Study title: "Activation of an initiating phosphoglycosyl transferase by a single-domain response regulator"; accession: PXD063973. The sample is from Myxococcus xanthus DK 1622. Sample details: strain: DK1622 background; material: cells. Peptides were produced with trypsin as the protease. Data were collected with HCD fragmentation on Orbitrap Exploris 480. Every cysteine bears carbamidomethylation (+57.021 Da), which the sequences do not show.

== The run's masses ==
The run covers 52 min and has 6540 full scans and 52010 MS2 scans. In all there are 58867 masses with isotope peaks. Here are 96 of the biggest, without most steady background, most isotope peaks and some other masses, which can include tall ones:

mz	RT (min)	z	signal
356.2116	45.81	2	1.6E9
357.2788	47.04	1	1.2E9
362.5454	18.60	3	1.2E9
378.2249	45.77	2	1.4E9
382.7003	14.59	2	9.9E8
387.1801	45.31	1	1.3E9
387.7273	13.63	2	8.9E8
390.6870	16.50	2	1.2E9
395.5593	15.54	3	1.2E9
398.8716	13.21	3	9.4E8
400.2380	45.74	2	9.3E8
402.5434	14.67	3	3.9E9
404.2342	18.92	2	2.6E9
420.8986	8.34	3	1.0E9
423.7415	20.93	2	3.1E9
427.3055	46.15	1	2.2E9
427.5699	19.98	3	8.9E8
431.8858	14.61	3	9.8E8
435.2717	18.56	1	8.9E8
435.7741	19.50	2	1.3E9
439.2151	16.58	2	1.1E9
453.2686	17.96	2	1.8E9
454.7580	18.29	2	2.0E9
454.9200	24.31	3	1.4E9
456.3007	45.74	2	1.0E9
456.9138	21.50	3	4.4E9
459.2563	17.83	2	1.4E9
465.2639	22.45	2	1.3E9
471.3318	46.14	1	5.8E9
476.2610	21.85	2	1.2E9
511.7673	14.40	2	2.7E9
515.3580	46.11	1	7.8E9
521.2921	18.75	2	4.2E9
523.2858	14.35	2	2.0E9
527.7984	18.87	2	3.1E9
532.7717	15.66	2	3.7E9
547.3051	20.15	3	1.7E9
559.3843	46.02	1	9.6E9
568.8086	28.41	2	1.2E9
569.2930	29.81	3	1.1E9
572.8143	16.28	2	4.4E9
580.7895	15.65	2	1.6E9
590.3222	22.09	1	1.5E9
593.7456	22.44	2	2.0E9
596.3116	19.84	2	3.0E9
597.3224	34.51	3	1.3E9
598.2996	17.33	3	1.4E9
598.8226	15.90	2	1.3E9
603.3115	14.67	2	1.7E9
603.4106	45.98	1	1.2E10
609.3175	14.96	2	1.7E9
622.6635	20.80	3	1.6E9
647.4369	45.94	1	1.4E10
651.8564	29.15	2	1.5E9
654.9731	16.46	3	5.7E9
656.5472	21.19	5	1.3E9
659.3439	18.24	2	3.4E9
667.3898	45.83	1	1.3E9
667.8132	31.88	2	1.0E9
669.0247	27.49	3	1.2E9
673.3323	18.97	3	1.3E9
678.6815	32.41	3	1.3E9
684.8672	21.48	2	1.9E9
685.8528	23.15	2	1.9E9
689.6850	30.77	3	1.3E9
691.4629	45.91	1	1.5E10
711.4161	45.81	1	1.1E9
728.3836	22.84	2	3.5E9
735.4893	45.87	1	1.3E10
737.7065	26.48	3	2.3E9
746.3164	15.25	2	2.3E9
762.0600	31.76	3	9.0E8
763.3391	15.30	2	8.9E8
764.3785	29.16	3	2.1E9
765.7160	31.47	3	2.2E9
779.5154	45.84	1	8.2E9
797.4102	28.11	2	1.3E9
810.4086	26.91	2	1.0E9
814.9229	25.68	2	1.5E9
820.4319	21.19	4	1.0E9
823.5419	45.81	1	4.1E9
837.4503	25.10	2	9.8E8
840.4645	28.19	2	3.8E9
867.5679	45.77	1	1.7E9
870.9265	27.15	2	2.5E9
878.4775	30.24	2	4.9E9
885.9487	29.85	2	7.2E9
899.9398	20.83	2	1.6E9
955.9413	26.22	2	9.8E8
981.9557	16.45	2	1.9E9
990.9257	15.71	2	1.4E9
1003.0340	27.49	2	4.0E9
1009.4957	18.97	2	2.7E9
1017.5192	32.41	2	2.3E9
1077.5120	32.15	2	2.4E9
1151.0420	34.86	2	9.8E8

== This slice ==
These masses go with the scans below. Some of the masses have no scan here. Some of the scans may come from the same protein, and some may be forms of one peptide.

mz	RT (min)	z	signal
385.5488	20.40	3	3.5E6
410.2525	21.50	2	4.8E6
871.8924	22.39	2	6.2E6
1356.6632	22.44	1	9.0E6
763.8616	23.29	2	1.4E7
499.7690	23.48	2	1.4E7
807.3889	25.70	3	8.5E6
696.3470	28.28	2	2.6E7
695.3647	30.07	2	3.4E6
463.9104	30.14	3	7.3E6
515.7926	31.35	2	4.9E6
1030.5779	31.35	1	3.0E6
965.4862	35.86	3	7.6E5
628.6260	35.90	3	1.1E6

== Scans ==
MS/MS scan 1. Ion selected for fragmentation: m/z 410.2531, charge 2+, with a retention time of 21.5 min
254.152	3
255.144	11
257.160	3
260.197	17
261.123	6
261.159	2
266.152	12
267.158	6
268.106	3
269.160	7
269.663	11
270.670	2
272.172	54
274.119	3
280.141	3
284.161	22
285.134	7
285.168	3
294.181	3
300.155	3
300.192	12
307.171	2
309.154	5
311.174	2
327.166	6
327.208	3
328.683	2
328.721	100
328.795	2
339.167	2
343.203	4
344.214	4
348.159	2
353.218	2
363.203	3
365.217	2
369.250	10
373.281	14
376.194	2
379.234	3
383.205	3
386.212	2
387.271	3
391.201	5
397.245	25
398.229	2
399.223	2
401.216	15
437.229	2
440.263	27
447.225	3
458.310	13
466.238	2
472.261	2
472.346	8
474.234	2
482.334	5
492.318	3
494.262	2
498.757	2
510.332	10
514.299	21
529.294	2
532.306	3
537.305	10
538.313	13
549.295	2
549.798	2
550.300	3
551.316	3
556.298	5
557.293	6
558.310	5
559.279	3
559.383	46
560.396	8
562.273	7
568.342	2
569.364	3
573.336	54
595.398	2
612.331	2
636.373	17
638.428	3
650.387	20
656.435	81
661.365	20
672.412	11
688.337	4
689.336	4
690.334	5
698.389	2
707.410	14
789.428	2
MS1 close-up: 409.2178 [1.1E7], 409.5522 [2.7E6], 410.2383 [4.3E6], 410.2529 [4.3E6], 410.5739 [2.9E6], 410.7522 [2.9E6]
Marked peaks:
m/z 260.197: y_2
m/z 373.281: y_3
m/z 472.346: y_4
m/z 559.383: y_5
m/z 656.435: y_6
m/z 328.721: y_6++
m/z 261.123: b_2
m/z 348.159: b_3
m/z 447.225: b_4
m/z 638.428: y_6-H2O
m/z 266.152: int. PSV-H2O
m/z 284.161: int. PSV
m/z 300.192: int. SVI
m/z 397.245: int. PSVI
m/z 510.332: int. PSVIL
Candidate: YPSVILK 0.98
Source protein: FeS assembly protein SufB (sufB, Q1DD60)
Likely interfering peptide: LKPTQFLEPR (3+), giving y_2 272.172, y_3 401.216, y_4 514.299, b_5 568.342, y_5 661.365, y_6 789.428

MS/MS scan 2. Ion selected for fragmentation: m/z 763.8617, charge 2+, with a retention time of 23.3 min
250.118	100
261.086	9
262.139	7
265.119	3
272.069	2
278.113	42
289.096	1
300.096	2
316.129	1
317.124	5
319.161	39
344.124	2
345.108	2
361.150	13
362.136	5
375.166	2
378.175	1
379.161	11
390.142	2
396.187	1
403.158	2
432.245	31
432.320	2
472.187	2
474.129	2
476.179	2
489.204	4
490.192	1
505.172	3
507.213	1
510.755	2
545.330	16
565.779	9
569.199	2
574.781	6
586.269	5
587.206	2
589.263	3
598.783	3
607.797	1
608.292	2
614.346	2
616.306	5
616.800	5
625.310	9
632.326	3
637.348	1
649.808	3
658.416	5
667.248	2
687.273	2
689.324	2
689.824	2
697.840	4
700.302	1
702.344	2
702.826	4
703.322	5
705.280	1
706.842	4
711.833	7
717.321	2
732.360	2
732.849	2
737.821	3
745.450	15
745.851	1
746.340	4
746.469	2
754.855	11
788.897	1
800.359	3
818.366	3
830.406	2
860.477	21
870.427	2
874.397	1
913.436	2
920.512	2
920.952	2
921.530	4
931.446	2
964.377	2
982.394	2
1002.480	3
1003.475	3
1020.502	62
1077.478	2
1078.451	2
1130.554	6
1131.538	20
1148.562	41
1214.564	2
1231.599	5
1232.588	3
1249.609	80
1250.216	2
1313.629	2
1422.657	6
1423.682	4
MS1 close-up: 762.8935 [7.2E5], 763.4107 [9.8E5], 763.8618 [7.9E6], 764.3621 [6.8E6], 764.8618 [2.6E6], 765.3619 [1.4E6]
Marked peaks:
m/z 262.139: y_2
m/z 319.161: y_3
m/z 432.245: y_4
m/z 545.330: y_5
m/z 658.416: y_6
m/z 745.450: y_7
m/z 860.477: y_8
m/z 1020.502: y_9
m/z 510.755: y_9++
m/z 1148.562: y_10
m/z 574.781: y_10++
m/z 1249.609: y_11
m/z 625.310: y_11++
m/z 706.842: y_12++
m/z 278.113: b_2
m/z 379.161: b_3
m/z 667.248: b_5
m/z 982.394: b_8
m/z 1003.475: y_9-NH3
m/z 1130.554: y_10-H2O
m/z 1131.538: y_10-NH3
m/z 565.779: y_10-H2O++
m/z 1231.599: y_11-H2O
m/z 1232.588: y_11-NH3
m/z 616.306: y_11-H2O++
m/z 616.800: y_11-NH3++
m/z 697.840: y_12-H2O++
m/z 261.086: b_2-NH3
m/z 361.150: b_3-H2O
m/z 362.136: b_3-NH3
m/z 489.204: b_4-H2O
m/z 490.192: b_4-NH3
m/z 964.377: b_8-H2O
m/z 1078.451: b_9-NH3
m/z 250.118: a_2
m/z 754.855: precursor-H2O++
m/z 265.119: int. YT
m/z 289.096: int. QC
m/z 390.142: int. TQC
m/z 476.179: int. CDSL
m/z 505.172: int. TQCD
Candidate: NYTQCDSLLLGDK 0.99
Source protein: FeS assembly protein SufB (sufB, Q1DD60)

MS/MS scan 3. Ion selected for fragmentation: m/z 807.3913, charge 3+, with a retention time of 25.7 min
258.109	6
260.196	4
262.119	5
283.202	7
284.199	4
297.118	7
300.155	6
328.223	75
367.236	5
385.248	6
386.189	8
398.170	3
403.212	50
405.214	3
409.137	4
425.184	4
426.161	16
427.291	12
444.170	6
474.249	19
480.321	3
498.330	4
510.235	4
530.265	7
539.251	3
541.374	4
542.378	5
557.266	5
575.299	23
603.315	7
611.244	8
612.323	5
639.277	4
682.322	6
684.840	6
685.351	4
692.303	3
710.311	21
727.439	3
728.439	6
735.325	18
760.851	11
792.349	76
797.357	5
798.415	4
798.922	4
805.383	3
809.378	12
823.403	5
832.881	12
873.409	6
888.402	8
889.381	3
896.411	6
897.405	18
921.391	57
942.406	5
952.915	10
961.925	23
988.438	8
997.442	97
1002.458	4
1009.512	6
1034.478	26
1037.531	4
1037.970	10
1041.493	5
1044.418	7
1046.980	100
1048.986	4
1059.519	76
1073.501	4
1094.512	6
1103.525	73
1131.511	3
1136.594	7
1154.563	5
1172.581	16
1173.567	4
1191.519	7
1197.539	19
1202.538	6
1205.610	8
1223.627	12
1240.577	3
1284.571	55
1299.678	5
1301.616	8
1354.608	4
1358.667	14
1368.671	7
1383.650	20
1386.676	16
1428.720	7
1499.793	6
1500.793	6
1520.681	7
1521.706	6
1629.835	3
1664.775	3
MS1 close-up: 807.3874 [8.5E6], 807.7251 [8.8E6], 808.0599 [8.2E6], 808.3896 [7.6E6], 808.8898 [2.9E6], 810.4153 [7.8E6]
Marked peaks:
m/z 403.212: y_3
m/z 474.249: y_4
m/z 575.299: y_5
m/z 735.325: y_6
m/z 792.349: y_7
m/z 921.391: y_8
m/z 1034.478: y_9
m/z 1197.539: y_10
m/z 1284.571: y_11
m/z 1383.650: y_12
m/z 760.851: y_13++
m/z 832.881: y_15++
m/z 897.405: y_16++
m/z 961.925: y_17++
m/z 997.442: y_18++
m/z 1046.980: y_19++
m/z 1103.525: y_20++
m/z 328.223: b_3
m/z 427.291: b_4
m/z 498.330: b_5
m/z 1037.531: b_10
m/z 1136.594: b_11
m/z 1223.627: b_12
m/z 612.323: b_12++
m/z 1386.676: b_13
m/z 1499.793: b_14
m/z 386.189: y_3-NH3
m/z 888.402: y_16-H2O++
m/z 952.915: y_17-H2O++
m/z 988.438: y_18-H2O++
m/z 1037.970: y_19-H2O++
m/z 1094.512: y_20-H2O++
m/z 480.321: b_5-H2O
m/z 1205.610: b_12-H2O
m/z 603.315: b_12-H2O++
m/z 1368.671: b_13-H2O
m/z 684.840: b_13-H2O++
m/z 284.199: int. IVA
m/z 300.155: int. VAE
m/z 1500.793: b_14 iso1
Candidate: TLIVAEEGSHVSYLEGCTAPMR 0.99
Source protein: FeS assembly protein SufB (sufB, Q1DD60)

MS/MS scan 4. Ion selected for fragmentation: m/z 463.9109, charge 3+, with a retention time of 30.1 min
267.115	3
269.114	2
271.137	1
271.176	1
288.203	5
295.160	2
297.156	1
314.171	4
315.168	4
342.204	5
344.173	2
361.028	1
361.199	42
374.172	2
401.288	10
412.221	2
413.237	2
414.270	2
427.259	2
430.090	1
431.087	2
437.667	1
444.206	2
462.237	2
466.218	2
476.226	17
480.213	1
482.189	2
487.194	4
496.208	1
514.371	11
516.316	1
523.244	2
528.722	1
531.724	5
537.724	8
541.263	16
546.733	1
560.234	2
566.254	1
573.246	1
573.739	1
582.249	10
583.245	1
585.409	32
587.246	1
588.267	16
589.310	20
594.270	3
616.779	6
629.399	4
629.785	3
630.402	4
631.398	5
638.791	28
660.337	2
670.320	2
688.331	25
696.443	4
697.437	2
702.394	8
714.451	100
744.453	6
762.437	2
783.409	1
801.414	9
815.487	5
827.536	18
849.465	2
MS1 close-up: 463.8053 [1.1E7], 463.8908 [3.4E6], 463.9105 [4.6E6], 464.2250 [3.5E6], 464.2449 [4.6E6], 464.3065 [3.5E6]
Marked peaks:
m/z 361.199: y_2
m/z 476.226: y_3
m/z 589.310: y_4
m/z 295.160: y_4++
m/z 702.394: y_5
m/z 849.465: y_6
m/z 315.168: b_3
m/z 412.221: b_4
m/z 541.263: b_5
m/z 271.137: b_5++
m/z 688.331: b_6
m/z 801.414: b_7
m/z 344.173: y_2-NH3
m/z 297.156: b_3-H2O
m/z 670.320: b_6-H2O
m/z 783.409: b_7-H2O
m/z 660.337: a_6
m/z 374.172: int. PEF
Candidate: KGEPEFLLDWR 0.99
Source protein: FeS assembly protein SufB (sufB, Q1DD60)
Likely interfering peptide: VLEALLLR (2+), giving y_2 288.203, b_3 342.204, y_3 401.288, b_4 413.237, y_4 514.371, y_5 585.409, y_6 714.451, y_7 827.536

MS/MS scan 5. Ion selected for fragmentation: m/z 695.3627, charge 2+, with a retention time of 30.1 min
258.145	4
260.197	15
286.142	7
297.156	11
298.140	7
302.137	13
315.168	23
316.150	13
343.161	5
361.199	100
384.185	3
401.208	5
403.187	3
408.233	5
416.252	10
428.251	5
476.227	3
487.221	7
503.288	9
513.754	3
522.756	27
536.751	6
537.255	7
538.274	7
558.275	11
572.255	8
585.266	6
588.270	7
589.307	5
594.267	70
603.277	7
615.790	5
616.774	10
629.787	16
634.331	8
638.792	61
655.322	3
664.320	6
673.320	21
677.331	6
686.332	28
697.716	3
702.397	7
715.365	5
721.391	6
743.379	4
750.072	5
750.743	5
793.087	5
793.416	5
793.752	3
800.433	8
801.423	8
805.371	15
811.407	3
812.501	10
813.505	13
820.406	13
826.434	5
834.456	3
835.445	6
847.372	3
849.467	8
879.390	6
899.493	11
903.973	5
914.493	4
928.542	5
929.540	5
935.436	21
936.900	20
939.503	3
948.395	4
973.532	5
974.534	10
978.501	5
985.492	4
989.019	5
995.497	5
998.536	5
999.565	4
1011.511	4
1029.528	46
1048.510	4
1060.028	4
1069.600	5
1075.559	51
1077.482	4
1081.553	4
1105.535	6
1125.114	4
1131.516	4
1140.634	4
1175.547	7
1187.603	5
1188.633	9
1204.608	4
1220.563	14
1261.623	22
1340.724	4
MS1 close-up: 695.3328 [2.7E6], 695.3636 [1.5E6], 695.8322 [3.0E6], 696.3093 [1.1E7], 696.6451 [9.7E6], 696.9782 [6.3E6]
The same neutral mass as scan 4, in a different charge state and at about the same time. Recurring here: that scan's b_3, b_7, y_2, y_3, y_4, y_5 and y_6.
Marked peaks:
m/z 361.199: y_2
m/z 476.227: y_3
m/z 589.307: y_4
m/z 702.397: y_5
m/z 849.467: y_6
m/z 978.501: y_7
m/z 1075.559: y_8
m/z 538.274: y_8++
m/z 1204.608: y_9
m/z 1261.623: y_10
m/z 315.168: b_3
m/z 801.423: b_7
m/z 401.208: b_7++
m/z 914.493: b_8
m/z 1029.528: b_9
m/z 297.156: b_3-H2O
m/z 298.140: b_3-NH3
m/z 1011.511: b_9-H2O
m/z 503.288: int. EFLL
m/z 715.365: int. PEFLLD
Candidate: KGEPEFLLDWR 0.99
Source protein: FeS assembly protein SufB (sufB, Q1DD60)

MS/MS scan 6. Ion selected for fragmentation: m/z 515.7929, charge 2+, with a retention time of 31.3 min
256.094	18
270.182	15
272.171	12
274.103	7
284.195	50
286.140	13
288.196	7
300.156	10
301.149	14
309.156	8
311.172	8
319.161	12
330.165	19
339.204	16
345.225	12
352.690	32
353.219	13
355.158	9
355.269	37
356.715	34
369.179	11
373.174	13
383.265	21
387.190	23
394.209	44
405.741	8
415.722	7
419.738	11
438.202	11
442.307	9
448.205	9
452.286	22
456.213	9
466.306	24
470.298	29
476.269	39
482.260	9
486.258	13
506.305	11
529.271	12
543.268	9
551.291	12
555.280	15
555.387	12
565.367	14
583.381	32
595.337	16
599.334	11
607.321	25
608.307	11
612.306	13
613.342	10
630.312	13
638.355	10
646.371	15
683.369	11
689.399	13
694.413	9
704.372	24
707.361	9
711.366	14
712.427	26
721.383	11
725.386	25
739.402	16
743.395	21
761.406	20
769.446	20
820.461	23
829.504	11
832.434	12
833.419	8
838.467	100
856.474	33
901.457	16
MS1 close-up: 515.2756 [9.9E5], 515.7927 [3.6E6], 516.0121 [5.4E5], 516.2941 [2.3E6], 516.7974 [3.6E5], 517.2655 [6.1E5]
Marked peaks:
m/z 319.161: y_4
m/z 448.205: y_5
m/z 284.195: b_3
m/z 383.265: b_4
m/z 470.298: b_5
m/z 583.381: b_6
m/z 712.427: b_7
m/z 769.446: b_8
m/z 856.474: b_9
m/z 301.149: y_4-H2O
m/z 630.312: y_7-H2O
m/z 452.286: b_5-H2O
m/z 565.367: b_6-H2O
m/z 694.413: b_7-H2O
m/z 838.467: b_9-H2O
m/z 355.269: a_4
m/z 555.387: a_6
m/z 256.094: int. EGS-H2O
m/z 270.182: int. LGV
m/z 274.103: int. EGS
m/z 300.156: int. LEG
m/z 330.165: int. SLE
m/z 373.174: int. EGSV
m/z 387.190: int. SLEG
Candidate: LLGVSLEGSVG 0.99
Source protein: FeS assembly protein SufB (sufB, Q1DD60)

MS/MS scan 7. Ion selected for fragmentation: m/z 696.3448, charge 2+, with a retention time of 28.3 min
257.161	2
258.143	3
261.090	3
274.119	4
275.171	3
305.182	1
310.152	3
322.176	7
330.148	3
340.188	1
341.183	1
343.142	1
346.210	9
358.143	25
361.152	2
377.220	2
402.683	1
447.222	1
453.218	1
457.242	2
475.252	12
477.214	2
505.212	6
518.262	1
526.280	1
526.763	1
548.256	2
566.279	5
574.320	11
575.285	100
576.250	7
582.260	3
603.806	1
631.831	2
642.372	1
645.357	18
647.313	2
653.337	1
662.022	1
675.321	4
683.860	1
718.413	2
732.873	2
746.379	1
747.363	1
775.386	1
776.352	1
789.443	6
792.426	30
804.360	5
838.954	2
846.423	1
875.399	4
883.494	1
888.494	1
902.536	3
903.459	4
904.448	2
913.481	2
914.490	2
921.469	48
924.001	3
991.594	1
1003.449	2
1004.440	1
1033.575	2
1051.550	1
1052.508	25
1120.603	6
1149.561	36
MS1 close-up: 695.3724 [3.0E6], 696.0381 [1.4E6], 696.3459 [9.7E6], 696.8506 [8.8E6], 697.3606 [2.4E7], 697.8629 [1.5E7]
Marked peaks:
m/z 275.171: y_2
m/z 346.210: y_3
m/z 475.252: y_4
m/z 574.320: y_5
m/z 645.357: y_6
m/z 792.426: y_7
m/z 921.469: y_8
m/z 1052.508: y_9
m/z 526.763: y_9++
m/z 1149.561: y_10
m/z 575.285: y_10++
m/z 631.831: y_11++
m/z 340.188: b_3
m/z 257.161: y_2-H2O
m/z 258.143: y_2-NH3
m/z 457.242: y_4-H2O
m/z 903.459: y_8-H2O
m/z 904.448: y_8-NH3
m/z 566.279: y_10-H2O++
m/z 322.176: b_3-H2O
m/z 453.218: b_4-H2O
m/z 582.260: b_5-H2O
m/z 261.090: int. ME
m/z 358.143: int. PME
m/z 447.222: int. EFAV
m/z 505.212: int. PMEF
m/z 576.250: int. PMEFA
m/z 675.321: int. PMEFAV
Candidate: ELPMEFAVEAQK 0.99
Source protein: FeS assembly protein SufB (sufB, Q1DD60)

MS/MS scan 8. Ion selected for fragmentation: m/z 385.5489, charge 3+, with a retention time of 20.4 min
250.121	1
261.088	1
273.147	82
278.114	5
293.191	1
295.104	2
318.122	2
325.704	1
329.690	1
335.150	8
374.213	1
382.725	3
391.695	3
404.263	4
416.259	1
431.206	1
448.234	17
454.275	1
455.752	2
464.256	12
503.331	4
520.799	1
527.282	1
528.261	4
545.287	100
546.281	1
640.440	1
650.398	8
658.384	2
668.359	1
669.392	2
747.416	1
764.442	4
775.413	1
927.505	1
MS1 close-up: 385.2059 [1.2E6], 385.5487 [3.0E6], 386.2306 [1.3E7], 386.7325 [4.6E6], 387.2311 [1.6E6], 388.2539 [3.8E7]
Marked peaks:
m/z 404.263: y_3
m/z 503.331: y_4
m/z 650.398: y_5
m/z 325.704: y_5++
m/z 764.442: y_6
m/z 382.725: y_6++
m/z 927.505: y_7
m/z 464.256: y_7++
m/z 520.799: y_8++
m/z 747.416: y_6-NH3
m/z 374.213: y_6-NH3++
Candidate: GGIYNFVTKR 0.90
Source protein: FeS assembly protein SufB (sufB, Q1DD60)

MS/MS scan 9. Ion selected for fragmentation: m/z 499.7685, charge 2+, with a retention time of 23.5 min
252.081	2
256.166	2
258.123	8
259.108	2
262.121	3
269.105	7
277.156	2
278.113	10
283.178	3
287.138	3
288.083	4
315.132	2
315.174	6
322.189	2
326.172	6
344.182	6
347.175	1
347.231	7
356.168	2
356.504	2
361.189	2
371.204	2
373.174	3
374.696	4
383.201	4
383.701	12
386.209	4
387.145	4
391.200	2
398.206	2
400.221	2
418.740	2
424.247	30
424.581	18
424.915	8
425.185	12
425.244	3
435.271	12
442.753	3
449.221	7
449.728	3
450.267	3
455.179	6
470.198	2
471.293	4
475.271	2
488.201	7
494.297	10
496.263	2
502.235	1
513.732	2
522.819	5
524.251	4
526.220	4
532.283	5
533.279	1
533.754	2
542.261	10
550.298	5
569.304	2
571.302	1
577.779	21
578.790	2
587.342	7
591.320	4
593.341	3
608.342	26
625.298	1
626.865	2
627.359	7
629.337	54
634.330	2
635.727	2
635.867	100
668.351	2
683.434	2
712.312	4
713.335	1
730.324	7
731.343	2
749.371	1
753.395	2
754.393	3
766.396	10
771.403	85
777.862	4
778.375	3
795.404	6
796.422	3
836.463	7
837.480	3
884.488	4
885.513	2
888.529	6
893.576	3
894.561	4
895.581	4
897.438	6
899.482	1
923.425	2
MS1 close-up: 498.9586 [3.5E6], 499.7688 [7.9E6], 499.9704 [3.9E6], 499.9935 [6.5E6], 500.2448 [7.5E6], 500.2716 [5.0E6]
Compared with scan 8, the neutral mass is about 156.10 Da lighter. Moved by the same mass, divided by the ion's charge: scan 8's y_4 to 347.231 (y_3 here), y_5 to 494.297 (y_4 here), y_6 to 608.342 (y_5 here), y_7 to 771.403 (y_6 here), y_7++ to 386.209 (y_6++ here).
Marked peaks:
m/z 347.231: y_3
m/z 494.297: y_4
m/z 608.342: y_5
m/z 771.403: y_6
m/z 386.209: y_6++
m/z 884.488: y_7
m/z 442.753: y_7++
m/z 391.200: b_4
m/z 591.320: y_5-NH3
m/z 753.395: y_6-H2O
m/z 361.189: int. NFV
m/z 425.185: int. YNF
m/z 524.251: int. YNFV
Candidate: GGIYNFVTK 0.98
Source protein: FeS assembly protein SufB (sufB, Q1DD60)
Likely interfering peptide: IETVGDDIAWMHPGKDGR (4+), giving b_3 344.182, y_5 532.283, y_6 629.337, b_7 730.324, y_7 766.396, y_8 897.438

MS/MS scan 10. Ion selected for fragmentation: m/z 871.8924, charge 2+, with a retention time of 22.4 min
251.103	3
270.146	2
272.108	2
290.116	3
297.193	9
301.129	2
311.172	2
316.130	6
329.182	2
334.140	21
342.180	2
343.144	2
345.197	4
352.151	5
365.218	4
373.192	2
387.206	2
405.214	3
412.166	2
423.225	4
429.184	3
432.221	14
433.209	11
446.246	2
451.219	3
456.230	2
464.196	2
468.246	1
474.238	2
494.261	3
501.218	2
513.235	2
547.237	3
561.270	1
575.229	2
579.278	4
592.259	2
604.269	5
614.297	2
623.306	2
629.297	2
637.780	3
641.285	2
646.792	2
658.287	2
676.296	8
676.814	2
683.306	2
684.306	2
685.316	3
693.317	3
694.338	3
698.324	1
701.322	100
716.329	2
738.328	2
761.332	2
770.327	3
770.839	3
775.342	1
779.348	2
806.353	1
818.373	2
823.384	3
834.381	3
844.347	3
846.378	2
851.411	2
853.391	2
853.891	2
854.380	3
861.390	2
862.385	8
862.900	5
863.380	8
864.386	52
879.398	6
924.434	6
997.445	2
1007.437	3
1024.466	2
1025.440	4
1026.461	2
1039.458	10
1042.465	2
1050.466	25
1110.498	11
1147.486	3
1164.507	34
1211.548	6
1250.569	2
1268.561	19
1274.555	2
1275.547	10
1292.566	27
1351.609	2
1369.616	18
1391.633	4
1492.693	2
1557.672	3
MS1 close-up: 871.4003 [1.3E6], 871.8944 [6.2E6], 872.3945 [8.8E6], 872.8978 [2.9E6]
Marked peaks:
m/z 432.221: y_4
m/z 604.269: y_6
m/z 701.322: y_7
m/z 864.386: y_8
m/z 1050.466: y_9
m/z 1164.507: y_10
m/z 1292.566: y_11
m/z 646.792: y_11++
m/z 1391.633: y_12
m/z 1492.693: y_13
m/z 251.103: b_2
m/z 352.151: b_3
m/z 451.219: b_4
m/z 579.278: b_5
m/z 693.317: b_6
m/z 879.398: b_7
m/z 1042.465: b_8
m/z 683.306: y_7-H2O
m/z 846.378: y_8-H2O
m/z 1147.486: y_10-NH3
m/z 1274.555: y_11-H2O
m/z 1275.547: y_11-NH3
m/z 637.780: y_11-H2O++
m/z 738.328: y_13-NH3++
m/z 334.140: b_3-H2O
m/z 433.209: b_4-H2O
m/z 561.270: b_5-H2O
m/z 676.296: b_6-NH3
m/z 861.390: b_7-H2O
m/z 1025.440: b_8-NH3
m/z 423.225: a_4
m/z 851.411: a_7
m/z 863.380: precursor-NH3++
m/z 301.129: int. NW
m/z 311.172: int. TVQ-H2O
m/z 329.182: int. TVQ
m/z 342.180: int. VQN
m/z 464.196: int. NWY
Candidate: YSTVQNWYPGDAEGR 0.99
Source protein: FeS assembly protein SufB (sufB, Q1DD60)
Likely interfering peptide: LAGMTGTADTEAEEFAK (2+), giving y_3 365.218, b_4 373.192, b_5 474.238, y_4 494.261, y_5 623.306, y_6 694.338, b_9 818.373, y_7 823.384, y_8 924.434, y_9 1039.458, y_10 1110.498, y_11 1211.548, y_12 1268.561, y_13 1369.616, y_15 1557.672

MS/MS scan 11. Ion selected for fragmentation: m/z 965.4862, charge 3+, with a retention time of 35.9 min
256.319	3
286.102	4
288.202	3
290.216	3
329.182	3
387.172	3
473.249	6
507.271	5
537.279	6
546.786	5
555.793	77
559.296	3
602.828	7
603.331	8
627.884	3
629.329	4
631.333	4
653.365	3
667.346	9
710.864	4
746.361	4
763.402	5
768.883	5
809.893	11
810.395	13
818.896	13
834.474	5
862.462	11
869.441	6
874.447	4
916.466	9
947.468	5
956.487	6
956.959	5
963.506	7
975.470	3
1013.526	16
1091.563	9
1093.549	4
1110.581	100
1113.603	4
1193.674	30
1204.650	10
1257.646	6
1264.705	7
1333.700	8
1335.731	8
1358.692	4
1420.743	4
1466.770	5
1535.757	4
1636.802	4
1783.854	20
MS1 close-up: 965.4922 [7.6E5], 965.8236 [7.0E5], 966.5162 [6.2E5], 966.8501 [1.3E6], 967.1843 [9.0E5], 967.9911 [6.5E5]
Marked peaks:
m/z 288.202: y_2
m/z 631.333: y_5
m/z 746.361: y_6
m/z 916.466: y_8
m/z 1013.526: y_9
m/z 507.271: y_9++
m/z 1110.581: y_10
m/z 555.793: y_10++
m/z 1257.646: y_11
m/z 629.329: y_11++
m/z 1358.692: y_12
m/z 559.296: b_5
m/z 763.402: b_7
m/z 862.462: b_8
m/z 963.506: b_9
m/z 1091.563: b_10
m/z 1204.650: b_11
m/z 602.828: b_11++
m/z 1333.700: b_12
m/z 667.346: b_12++
m/z 1420.743: b_13
m/z 710.864: b_13++
m/z 1535.757: b_14
m/z 1636.802: b_15
m/z 818.896: b_15++
m/z 1783.854: b_16
m/z 1093.549: y_10-NH3
m/z 546.786: y_10-H2O++
m/z 956.959: y_17-H2O++
m/z 473.249: b_9-H2O++
m/z 537.279: b_10-H2O++
m/z 809.893: b_15-H2O++
m/z 810.395: b_15-NH3++
m/z 329.182: int. VTQ
m/z 603.331: b_11++ iso1
Candidate: RPYAAGFVTQLESDTFPPGLDEDVIR with an M+1 precursor 0.99
Source protein: FeS assembly protein SufB (sufB, Q1DD60)

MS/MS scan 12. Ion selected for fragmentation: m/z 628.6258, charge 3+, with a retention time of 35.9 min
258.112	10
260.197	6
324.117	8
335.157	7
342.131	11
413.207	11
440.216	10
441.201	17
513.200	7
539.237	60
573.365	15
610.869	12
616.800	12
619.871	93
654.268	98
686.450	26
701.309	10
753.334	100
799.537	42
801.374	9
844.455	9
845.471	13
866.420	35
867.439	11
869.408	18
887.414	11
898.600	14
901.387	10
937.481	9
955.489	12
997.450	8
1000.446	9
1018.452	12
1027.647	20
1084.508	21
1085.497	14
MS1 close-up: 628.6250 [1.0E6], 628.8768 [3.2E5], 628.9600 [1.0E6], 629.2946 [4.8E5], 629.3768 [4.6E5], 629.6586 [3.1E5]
Marked peaks:
m/z 539.237: y_4
m/z 654.268: y_5
m/z 753.334: y_6
m/z 866.420: y_7
m/z 997.450: y_8
m/z 1084.508: y_9
m/z 701.309: b_7
m/z 887.414: b_9
m/z 1018.452: b_10
m/z 869.408: b_9-H2O
m/z 1000.446: b_10-H2O
Candidate: GISQEDAVSMIVN(deam)GFCR 0.90
Source protein: FeS assembly protein SufB (sufB, Q1DD60)

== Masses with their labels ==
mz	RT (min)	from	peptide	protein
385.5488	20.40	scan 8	GGIYNFVTKR	sufB
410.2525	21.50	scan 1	YPSVILK	sufB
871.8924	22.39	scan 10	YSTVQNWYPGDAEGR	sufB
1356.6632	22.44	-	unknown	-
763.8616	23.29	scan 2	NYTQCDSLLLGDK	sufB
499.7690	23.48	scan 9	GGIYNFVTK	sufB
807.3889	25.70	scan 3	TLIVAEEGSHVSYLEGCTAPMR	sufB
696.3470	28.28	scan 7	ELPMEFAVEAQK	sufB
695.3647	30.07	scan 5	KGEPEFLLDWR	sufB
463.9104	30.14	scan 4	KGEPEFLLDWR	sufB
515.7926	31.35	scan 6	LLGVSLEGSVG	sufB
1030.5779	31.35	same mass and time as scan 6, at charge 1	LLGVSLEGSVG	sufB
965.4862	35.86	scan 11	RPYAAGFVTQLESDTFPPGLDEDVIR with an M+1 precursor	sufB
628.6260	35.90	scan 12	GISQEDAVSMIVN(deam)GFCR	sufB

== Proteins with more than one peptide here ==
- Scans 1, 2, 3, 4, 5, 6, 7, 8, 9, 10, 11 and 12: 11 peptides of FeS assembly protein SufB (sufB, Q1DD60). These scans cover residues 12-37, 43-53, 221-242, 264-288, 312-318, 384-396, 435-451 and 456-478 of its 478 residues.